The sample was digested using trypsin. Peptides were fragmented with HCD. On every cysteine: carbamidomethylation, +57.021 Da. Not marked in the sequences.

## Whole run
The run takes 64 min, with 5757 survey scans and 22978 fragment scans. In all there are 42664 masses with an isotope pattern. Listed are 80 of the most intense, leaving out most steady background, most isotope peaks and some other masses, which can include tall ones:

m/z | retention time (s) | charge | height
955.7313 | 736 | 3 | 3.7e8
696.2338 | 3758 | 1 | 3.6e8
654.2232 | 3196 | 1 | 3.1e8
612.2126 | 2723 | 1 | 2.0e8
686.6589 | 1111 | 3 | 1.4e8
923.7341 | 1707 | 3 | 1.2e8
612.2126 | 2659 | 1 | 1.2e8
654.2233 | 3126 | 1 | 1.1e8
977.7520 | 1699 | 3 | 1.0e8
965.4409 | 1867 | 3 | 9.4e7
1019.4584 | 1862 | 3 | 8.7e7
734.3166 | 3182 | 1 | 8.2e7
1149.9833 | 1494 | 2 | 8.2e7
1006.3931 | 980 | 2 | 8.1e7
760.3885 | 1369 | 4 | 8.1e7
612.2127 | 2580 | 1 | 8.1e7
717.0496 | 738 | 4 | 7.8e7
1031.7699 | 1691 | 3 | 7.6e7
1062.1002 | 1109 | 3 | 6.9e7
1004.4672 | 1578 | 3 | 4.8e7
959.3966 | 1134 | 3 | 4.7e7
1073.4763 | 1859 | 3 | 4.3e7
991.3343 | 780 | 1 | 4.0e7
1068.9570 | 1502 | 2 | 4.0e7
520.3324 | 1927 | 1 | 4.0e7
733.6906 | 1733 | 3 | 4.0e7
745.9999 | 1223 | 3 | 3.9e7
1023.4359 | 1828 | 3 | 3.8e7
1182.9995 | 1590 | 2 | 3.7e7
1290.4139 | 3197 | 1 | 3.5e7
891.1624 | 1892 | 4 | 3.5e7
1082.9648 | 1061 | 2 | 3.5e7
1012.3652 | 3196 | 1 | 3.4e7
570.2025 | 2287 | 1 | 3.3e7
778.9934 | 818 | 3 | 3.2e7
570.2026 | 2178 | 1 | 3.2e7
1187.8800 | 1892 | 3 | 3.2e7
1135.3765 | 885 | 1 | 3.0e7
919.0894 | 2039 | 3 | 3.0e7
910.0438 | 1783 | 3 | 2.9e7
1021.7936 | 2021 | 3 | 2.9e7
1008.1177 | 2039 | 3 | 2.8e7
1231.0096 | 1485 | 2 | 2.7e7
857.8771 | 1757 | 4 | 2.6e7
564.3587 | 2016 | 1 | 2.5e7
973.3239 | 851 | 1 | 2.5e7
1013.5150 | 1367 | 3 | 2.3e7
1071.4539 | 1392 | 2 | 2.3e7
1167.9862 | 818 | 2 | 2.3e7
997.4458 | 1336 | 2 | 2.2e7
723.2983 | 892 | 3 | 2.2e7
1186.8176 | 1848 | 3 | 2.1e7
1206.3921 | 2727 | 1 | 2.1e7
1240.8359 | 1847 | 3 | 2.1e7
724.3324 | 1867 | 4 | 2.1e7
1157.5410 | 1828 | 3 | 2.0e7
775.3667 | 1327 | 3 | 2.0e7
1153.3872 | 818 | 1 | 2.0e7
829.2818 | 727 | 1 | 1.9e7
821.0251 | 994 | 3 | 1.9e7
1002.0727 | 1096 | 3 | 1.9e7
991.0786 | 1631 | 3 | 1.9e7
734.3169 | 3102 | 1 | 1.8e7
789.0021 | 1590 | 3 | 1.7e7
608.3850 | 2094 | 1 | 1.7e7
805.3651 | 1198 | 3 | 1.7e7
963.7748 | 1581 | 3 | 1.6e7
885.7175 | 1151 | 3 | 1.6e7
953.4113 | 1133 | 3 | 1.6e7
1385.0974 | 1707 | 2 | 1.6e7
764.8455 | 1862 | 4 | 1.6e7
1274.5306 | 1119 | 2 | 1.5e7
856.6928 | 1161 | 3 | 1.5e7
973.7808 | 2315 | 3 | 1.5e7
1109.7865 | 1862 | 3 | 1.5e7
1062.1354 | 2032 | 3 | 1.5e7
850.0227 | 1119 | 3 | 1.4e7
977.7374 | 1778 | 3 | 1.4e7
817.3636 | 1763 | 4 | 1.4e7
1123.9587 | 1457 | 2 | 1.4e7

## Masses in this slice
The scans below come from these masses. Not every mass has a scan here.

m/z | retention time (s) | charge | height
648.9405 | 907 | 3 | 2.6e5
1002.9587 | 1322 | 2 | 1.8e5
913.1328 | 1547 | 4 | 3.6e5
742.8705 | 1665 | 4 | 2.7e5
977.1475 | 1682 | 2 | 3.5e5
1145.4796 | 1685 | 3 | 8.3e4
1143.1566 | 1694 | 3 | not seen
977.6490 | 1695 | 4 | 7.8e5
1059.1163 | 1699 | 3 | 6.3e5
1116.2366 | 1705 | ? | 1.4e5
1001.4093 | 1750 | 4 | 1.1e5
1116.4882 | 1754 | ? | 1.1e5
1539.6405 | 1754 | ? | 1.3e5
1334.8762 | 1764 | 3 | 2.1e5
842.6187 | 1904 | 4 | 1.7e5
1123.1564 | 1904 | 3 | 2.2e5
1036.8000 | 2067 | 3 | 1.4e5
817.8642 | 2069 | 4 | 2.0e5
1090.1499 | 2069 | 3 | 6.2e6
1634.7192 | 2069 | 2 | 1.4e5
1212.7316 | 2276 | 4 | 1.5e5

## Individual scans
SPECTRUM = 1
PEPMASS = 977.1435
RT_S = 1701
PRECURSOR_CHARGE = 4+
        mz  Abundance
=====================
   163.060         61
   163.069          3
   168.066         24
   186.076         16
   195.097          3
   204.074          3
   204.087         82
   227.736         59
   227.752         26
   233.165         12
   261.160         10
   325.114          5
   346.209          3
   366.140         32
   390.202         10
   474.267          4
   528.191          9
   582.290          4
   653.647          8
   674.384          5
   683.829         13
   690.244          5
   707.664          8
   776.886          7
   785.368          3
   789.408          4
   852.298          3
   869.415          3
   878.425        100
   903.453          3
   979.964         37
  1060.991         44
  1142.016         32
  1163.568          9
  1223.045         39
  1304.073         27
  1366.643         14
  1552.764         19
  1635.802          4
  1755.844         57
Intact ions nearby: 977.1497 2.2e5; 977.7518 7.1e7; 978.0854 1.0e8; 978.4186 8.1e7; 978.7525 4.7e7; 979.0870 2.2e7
Best candidate: FLEPYN[Glycan:HexNAc2Hex12]DSIQAQK at M+2
Chance of being right: 90%
Runners-up: none found
Fragment matches: HexNAc-2H2O oxonium 168.066 | HexNAc-H2O oxonium 186.076 | HexNAc oxonium 204.087 | a2+ 233.165 | b2+ 261.160 | y3+ 346.209 | HexHexNAc oxonium 366.140 | b3+ 390.202 | y4+ 474.267 | Hex2HexNAc oxonium 528.191 | y10++ 582.290 | Y2+++ 653.647 | y6+ 674.384 | Y3+++ 707.664 | Y0++ 776.886 | y7+ 789.408 | Y1++ 878.425 | y8+ 903.453 | Y2++ 979.964 | Y3++ 1060.991 | Y4++ 1142.016 | y10+ 1163.568 | Y5++ 1223.045 | Y0+ 1552.764 | Y1+ 1755.844

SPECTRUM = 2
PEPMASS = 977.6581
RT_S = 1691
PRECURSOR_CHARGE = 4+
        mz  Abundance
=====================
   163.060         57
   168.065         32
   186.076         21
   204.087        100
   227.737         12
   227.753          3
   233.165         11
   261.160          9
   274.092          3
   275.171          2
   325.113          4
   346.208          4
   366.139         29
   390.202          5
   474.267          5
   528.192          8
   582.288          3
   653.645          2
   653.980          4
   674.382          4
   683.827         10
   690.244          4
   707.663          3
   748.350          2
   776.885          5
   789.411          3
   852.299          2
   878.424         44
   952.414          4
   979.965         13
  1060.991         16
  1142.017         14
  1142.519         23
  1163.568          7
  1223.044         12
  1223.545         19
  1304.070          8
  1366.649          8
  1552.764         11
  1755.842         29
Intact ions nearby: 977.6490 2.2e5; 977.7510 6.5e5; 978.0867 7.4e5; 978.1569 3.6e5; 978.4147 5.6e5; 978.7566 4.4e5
Best candidate: FLEPYNDSIQAQK carrying about 2353 Da of N-glycan of unsettled composition, taking the precursor as the M+2 isotope peak
Chance of being right: 90%
Runners-up: none found
Fragment matches: HexNAc-2H2O oxonium 168.065 | HexNAc-H2O oxonium 186.076 | HexNAc oxonium 204.087 | a2+ 233.165 | b2+ 261.160 | y2+ 275.171 | y3+ 346.208 | HexHexNAc oxonium 366.139 | b3+ 390.202 | y4+ 474.267 | Hex2HexNAc oxonium 528.192 | y10++ 582.288 | Y2+++ 653.645 | Y2+++ isotope 653.980 | y6+ 674.382 | Y3+++ 707.663 | Y0++ 776.885 | y7+ 789.411 | Y1++ 878.424 | Y2++ 979.965 | Y3++ 1060.991 | Y4++ 1142.017 | Y4++ isotope 1142.519 | y10+ 1163.568 | Y5++ 1223.044 | Y5++ isotope 1223.545 | Y0+ 1552.764 | Y1+ 1755.842

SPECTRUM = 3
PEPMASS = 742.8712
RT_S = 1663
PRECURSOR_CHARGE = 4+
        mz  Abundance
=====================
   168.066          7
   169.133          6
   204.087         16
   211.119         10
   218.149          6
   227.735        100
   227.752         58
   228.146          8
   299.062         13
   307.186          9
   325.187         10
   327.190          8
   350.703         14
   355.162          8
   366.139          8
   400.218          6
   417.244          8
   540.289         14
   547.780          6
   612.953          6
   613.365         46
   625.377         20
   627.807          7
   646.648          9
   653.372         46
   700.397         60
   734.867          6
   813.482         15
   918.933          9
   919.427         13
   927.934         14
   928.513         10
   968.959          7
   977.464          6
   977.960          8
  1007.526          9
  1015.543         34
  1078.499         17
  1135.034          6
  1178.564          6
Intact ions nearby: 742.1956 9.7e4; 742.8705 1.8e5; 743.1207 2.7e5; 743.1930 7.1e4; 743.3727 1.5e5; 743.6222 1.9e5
Best candidate: ARPSQLPEQSSSAQQN[Deamidated]GSVSDISPVQAAK
Chance of being right: 80%
Runners-up: none found
Fragment matches: b2-NH3+ 211.119 | y2+ 218.149 | b2+ 228.146 | y6++ 307.186 | internal PVQ 325.187 | b6++ 327.190 | y7++ 350.703 | internal PEQ 355.162 | y4-NH3+ 400.218 | y4+ 417.244 | b5+ 540.289 | b10++ 547.780 | y6+ 613.365 | a6+ 625.377 | b6+ 653.372 | y7+ 700.397 | y8+ 813.482 | b18-H2O++ 918.933 | b18-NH3++ 919.427 | b18++ 927.934 | y9+ 928.513 | b19-NH3++ 968.959 | b19++ 977.464 | b19++ isotope 977.960 | b9+ 1007.526 | y10+ 1015.543 | b21++ 1078.499 | b22++ 1135.034 | b23++ 1178.564

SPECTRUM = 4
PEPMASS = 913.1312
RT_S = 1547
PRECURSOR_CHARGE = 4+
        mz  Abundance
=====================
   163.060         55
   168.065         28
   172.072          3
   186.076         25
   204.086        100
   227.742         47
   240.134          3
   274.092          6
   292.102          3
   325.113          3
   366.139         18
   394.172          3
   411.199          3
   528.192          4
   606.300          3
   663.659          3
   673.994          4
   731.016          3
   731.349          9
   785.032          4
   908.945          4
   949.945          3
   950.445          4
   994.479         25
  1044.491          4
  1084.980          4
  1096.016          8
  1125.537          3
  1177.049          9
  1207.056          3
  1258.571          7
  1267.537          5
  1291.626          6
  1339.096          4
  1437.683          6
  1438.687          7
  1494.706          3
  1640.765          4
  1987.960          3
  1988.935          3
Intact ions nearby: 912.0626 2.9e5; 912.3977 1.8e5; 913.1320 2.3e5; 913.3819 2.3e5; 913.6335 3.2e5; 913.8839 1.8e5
Best candidate: no confident match

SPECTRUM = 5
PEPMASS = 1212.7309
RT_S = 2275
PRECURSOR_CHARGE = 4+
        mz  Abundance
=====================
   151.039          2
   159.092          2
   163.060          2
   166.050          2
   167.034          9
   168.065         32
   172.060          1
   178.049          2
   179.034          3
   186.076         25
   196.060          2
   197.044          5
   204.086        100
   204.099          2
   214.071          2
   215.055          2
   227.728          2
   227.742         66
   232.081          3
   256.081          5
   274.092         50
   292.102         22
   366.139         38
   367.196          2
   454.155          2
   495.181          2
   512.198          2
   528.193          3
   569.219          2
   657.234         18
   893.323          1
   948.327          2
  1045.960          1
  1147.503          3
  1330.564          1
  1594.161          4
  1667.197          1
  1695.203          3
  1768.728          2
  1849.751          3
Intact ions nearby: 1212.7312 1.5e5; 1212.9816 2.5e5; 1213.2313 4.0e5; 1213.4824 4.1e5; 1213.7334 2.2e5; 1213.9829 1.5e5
Best candidate: unassigned

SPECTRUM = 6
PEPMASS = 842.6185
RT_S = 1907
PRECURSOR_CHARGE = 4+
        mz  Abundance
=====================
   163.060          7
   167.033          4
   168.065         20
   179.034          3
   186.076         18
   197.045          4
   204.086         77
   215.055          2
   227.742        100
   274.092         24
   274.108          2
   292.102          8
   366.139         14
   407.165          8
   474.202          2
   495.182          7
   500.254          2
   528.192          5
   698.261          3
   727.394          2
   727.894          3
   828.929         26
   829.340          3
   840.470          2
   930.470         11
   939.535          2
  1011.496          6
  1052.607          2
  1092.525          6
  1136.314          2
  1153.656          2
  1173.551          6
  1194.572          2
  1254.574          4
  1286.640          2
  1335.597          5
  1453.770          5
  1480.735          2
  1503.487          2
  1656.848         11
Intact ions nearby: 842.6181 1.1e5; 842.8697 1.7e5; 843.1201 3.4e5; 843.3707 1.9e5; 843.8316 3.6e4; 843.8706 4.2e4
Best candidate: GN[Glycan:HexNAc4Hex5NeuAc1]ETIVNLIHSTR
Chance of being right: 90%
Runners-up: none found
Fragment matches: HexNAc-2H2O oxonium 168.065 | HexNAc-H2O oxonium 186.076 | HexNAc oxonium 204.086 | NeuAc-H2O oxonium 274.092 | NeuAc oxonium 292.102 | HexHexNAc oxonium 366.139 | y4+ 500.254 | Hex2HexNAc oxonium 528.192 | Y0++ 727.394 | Y0++ isotope 727.894 | Y1++ 828.929 | y7+ 840.470 | Y2++ 930.470 | y8+ 939.535 | Y3++ 1011.496 | y9+ 1052.607 | Y4++ 1092.525 | y10+ 1153.656 | Y5++ 1173.551 | Y0+ 1453.770 | Y1+ 1656.848

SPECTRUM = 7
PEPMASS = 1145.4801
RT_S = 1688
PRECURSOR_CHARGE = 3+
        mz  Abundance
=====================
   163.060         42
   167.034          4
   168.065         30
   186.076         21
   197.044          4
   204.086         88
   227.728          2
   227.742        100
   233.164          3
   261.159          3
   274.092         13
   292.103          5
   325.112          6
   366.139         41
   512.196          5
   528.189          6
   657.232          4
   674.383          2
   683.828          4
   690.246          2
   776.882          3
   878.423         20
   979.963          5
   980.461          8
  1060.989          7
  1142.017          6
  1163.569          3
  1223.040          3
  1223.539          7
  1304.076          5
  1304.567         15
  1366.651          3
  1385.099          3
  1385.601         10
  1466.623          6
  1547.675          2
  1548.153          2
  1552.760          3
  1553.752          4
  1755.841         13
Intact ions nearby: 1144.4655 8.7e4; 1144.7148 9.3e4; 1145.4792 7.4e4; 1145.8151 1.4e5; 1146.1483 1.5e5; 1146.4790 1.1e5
Best candidate: FLEPYNDSIQAQK plus an N-glycan near 1882 Da; its composition is open
Chance of being right: 90%
Runners-up: none found
Fragment matches: HexNAc-2H2O oxonium 168.065 | HexNAc-H2O oxonium 186.076 | HexNAc oxonium 204.086 | a2+ 233.164 | b2+ 261.159 | NeuAc-H2O oxonium 274.092 | NeuAc oxonium 292.103 | HexHexNAc oxonium 366.139 | HexHexNAcFuc oxonium 512.196 | Hex2HexNAc oxonium 528.189 | HexHexNAcNeuAc oxonium 657.232 | y6+ 674.383 | Y0++ 776.882 | Y1++ 878.423 | Y2++ 979.963 | Y2++ isotope 980.461 | Y3++ 1060.989 | Y4++ 1142.017 | y10+ 1163.569 | Y5++ 1223.040 | Y5++ isotope 1223.539 | Y0+ 1552.760 | Y0+ isotope 1553.752 | Y1+ 1755.841

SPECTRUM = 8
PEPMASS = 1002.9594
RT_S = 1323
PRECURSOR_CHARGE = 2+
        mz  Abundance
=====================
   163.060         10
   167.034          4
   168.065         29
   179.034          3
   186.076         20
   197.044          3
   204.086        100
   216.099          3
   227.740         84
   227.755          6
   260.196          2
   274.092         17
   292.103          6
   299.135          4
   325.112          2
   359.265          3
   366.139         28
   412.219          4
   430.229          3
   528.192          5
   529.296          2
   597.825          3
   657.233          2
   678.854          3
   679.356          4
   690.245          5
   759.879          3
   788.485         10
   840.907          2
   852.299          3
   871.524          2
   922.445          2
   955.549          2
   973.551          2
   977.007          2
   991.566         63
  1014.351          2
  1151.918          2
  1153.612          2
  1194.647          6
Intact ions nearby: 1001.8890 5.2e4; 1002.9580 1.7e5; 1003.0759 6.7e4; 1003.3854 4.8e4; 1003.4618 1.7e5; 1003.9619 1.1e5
Best candidate: NTTIVLK plus an N-glycan near 1216 Da; its composition is open
Chance of being right: 90%
Runners-up: none found
Fragment matches: HexNAc-2H2O oxonium 168.065 | HexNAc-H2O oxonium 186.076 | HexNAc oxonium 204.086 | b2+ 216.099 | y2+ 260.196 | b3-H2O+ 299.135 | y3+ 359.265 | HexHexNAc oxonium 366.139 | b4-H2O+ 412.219 | b4+ 430.229 | Hex2HexNAc oxonium 528.192 | b5+ 529.296 | Y2++ 597.825 | Y3++ 678.854 | Y3++ isotope 679.356 | Y4++ 759.879 | Y0+ 788.485 | Y5++ 840.907 | Y1+ 991.566 | Y2+ 1194.647

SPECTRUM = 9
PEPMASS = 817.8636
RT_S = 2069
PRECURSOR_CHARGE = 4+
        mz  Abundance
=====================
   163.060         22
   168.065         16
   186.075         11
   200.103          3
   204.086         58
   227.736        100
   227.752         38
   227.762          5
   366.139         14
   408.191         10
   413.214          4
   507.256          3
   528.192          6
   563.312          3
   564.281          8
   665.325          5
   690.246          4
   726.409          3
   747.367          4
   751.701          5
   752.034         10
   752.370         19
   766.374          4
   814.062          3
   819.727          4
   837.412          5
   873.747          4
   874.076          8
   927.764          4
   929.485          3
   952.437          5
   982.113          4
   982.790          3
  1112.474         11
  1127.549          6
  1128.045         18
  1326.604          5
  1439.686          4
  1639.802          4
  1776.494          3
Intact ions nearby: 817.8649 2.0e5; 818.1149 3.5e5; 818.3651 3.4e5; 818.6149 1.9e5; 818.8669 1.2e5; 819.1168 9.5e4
Best candidate: AQN[Glycan:HexNAc2Hex5]VSILTLCDATTGVCTK
Chance of being right: 90%
Runners-up: none found
Fragment matches: HexNAc-2H2O oxonium 168.065 | HexNAc-H2O oxonium 186.075 | b2+ 200.103 | HexNAc oxonium 204.086 | HexHexNAc oxonium 366.139 | y3+ 408.191 | b4+ 413.214 | y4+ 507.256 | Hex2HexNAc oxonium 528.192 | y5+ 564.281 | y6+ 665.325 | b7+ 726.409 | Y1+++ 752.370 | y7+ 766.374 | y8+ 837.412 | Y3+++ 874.076 | y9+ 952.437 | Y5+++ 982.113 | y10+ 1112.474 | Y1++ 1128.045 | y12+ 1326.604 | y13+ 1439.686 | y15+ 1639.802

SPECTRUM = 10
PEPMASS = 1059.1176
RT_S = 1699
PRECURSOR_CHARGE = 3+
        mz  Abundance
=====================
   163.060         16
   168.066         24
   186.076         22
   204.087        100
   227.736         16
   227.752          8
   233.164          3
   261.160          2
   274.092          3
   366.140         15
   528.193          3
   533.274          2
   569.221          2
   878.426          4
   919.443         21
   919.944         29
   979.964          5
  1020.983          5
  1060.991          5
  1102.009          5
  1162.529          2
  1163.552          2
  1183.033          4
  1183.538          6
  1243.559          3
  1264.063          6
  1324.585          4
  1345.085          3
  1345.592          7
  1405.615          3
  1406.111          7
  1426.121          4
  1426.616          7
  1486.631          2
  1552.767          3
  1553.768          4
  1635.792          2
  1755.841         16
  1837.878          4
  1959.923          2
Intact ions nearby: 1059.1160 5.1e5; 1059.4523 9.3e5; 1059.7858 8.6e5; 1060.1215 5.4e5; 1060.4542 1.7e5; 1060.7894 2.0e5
Best candidate: no peptide assigned

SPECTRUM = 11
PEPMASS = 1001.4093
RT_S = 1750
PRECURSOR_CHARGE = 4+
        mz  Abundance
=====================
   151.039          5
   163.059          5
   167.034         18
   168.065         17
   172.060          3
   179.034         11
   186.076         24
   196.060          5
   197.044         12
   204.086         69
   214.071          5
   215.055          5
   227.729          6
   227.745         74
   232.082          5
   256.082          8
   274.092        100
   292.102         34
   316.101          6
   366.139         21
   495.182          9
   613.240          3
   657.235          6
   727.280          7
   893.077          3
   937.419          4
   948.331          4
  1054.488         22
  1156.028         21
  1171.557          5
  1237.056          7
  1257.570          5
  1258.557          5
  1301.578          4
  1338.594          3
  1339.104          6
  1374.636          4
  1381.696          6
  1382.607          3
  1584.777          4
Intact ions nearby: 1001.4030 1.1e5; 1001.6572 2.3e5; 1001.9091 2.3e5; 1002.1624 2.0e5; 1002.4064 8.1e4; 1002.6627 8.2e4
Best candidate: no reliable match

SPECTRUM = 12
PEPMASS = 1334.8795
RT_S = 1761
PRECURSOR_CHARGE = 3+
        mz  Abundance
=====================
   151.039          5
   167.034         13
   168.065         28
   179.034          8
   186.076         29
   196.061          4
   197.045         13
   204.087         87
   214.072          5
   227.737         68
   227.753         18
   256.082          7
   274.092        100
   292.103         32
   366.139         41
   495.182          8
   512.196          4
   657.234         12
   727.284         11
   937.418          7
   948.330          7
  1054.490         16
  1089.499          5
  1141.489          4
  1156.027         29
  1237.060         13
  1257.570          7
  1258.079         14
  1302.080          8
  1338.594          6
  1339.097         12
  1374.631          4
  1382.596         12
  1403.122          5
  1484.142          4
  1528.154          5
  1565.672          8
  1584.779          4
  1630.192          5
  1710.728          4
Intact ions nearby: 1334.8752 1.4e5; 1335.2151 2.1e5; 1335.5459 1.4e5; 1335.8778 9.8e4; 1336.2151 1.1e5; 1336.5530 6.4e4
Best candidate: no reliable match

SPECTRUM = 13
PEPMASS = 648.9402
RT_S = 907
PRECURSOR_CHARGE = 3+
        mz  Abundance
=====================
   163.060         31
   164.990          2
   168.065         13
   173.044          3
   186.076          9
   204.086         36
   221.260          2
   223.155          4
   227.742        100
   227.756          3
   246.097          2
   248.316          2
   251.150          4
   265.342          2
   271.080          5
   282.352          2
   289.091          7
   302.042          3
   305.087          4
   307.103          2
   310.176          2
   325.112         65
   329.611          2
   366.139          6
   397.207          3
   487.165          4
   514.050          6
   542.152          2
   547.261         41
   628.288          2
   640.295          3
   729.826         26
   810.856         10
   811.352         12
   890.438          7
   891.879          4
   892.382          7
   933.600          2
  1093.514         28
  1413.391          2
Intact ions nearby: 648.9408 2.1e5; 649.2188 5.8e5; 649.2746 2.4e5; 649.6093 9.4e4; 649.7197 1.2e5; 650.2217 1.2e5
Best candidate: HIN[Glycan:HexNAc2Hex4]ESYK
Chance of being right: 90%
Runners-up: none found
Fragment matches: HexNAc-2H2O oxonium 168.065 | HexNAc-H2O oxonium 186.076 | HexNAc oxonium 204.086 | a2+ 223.155 | b2+ 251.150 | y2+ 310.176 | HexHexNAc oxonium 366.139 | y3+ 397.207 | Y1++ 547.261 | y5+ 640.295 | Y3++ 729.826 | Y4++ 810.856 | Y4++ isotope 811.352 | Y0+ 890.438 | Y5++ 891.879 | Y5++ isotope 892.382 | Y1+ 1093.514

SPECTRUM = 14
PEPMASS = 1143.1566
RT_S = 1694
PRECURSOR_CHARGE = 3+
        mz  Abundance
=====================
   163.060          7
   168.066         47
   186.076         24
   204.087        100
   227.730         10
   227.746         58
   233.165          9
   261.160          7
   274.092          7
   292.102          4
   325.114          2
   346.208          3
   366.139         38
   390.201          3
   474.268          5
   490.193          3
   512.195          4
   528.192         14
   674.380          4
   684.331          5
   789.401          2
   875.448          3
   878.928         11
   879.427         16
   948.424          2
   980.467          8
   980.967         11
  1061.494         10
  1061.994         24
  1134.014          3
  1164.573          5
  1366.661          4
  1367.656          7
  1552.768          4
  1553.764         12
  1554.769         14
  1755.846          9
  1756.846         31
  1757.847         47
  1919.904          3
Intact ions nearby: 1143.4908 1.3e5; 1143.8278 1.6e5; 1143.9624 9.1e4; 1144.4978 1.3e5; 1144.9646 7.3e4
Best candidate: FLEPYNDSIQAQK plus an N-glycan near 1874 Da; its composition is open, taking the precursor as the M+1 isotope peak
Chance of being right: 90%
Runners-up: none found
Fragment matches: HexNAc-2H2O oxonium 168.066 | HexNAc-H2O oxonium 186.076 | HexNAc oxonium 204.087 | a2+ 233.165 | b2+ 261.160 | y3+ 346.208 | HexHexNAc oxonium 366.139 | b3+ 390.201 | y4+ 474.268 | internal PYND 490.193 | HexHexNAcFuc oxonium 512.195 | Hex2HexNAc oxonium 528.192 | y6+ 674.380 | y7+ 789.401 | b9-H2O+ 1061.494 | Y0+ 1552.768 | Y1+ 1755.846

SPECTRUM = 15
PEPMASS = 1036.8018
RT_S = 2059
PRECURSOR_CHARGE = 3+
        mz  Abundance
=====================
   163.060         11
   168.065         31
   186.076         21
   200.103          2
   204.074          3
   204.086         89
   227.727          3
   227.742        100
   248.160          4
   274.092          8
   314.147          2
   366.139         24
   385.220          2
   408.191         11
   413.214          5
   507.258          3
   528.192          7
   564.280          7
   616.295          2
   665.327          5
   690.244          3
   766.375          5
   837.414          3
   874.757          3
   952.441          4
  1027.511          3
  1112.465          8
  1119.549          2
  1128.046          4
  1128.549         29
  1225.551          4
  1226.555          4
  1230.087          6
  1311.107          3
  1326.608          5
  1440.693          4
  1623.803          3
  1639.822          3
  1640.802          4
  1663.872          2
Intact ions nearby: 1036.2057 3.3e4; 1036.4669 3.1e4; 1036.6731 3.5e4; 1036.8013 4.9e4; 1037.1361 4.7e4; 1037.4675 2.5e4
Best candidate: unassigned

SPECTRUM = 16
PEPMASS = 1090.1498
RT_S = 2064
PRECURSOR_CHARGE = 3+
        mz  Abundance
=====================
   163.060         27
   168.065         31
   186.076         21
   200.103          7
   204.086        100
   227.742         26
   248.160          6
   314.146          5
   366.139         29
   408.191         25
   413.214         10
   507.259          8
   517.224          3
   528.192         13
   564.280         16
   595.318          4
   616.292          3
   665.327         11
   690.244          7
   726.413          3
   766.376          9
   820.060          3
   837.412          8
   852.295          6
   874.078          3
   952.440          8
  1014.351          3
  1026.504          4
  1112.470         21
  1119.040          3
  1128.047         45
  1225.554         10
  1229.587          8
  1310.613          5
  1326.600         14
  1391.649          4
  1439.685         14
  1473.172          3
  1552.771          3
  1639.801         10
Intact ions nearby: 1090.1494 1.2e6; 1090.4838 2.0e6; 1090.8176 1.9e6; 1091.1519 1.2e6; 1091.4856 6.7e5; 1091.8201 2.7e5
Best candidate: AQN[Glycan:HexNAc2Hex5]VSILTLCDATTGVCTK
Chance of being right: 90%
Runners-up: none found
Fragment matches: HexNAc-2H2O oxonium 168.065 | HexNAc-H2O oxonium 186.076 | b2+ 200.103 | HexNAc oxonium 204.086 | y2+ 248.160 | b3+ 314.146 | HexHexNAc oxonium 366.139 | y3+ 408.191 | b4+ 413.214 | y4+ 507.259 | Hex2HexNAc oxonium 528.192 | y5+ 564.280 | b6-H2O+ 595.318 | y6+ 665.327 | b7+ 726.413 | y7+ 766.376 | Y2+++ 820.060 | y8+ 837.412 | Y3+++ 874.078 | y9+ 952.440 | Y0++ 1026.504 | y10+ 1112.470 | Y1++ 1128.047 | y11+ 1225.554 | Y2++ 1229.587 | Y3++ 1310.613 | y12+ 1326.600 | Y4++ 1391.649 | y13+ 1439.685 | y14+ 1552.771 | y15+ 1639.801

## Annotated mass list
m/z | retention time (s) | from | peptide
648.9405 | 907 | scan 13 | HIN[Glycan:HexNAc2Hex4]ESYK
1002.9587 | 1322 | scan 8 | NTTIVLK with an N-glycan of about 1216 Da, composition not settled
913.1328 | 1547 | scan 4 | unassigned
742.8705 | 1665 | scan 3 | ARPSQLPEQSSSAQQN[Deamidated]GSVSDISPVQAAK (uncertain)
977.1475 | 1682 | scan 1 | FLEPYN[Glycan:HexNAc2Hex12]DSIQAQK at M+2
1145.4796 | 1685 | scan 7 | FLEPYNDSIQAQK plus an N-glycan near 1882 Da; its composition is open
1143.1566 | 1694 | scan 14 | FLEPYNDSIQAQK, glycosylated (about 1874 Da of glycan, composition uncertain), taking the precursor as the M+1 isotope peak
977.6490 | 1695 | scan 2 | FLEPYNDSIQAQK with an N-glycan of about 2353 Da, composition not settled, taking the precursor as the M+2 isotope peak
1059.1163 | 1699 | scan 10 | unassigned
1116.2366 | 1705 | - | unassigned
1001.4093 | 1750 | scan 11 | unassigned
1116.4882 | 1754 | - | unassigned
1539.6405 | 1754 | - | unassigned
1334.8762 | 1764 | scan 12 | unassigned
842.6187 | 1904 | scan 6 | GN[Glycan:HexNAc4Hex5NeuAc1]ETIVNLIHSTR
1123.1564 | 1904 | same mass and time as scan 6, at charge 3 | GN[Glycan:HexNAc4Hex5NeuAc1]ETIVNLIHSTR
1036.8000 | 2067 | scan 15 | unassigned
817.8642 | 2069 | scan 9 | AQN[Glycan:HexNAc2Hex5]VSILTLCDATTGVCTK
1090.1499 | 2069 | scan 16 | AQN[Glycan:HexNAc2Hex5]VSILTLCDATTGVCTK
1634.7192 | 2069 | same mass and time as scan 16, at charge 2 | AQN[Glycan:HexNAc2Hex5]VSILTLCDATTGVCTK
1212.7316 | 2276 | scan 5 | unassigned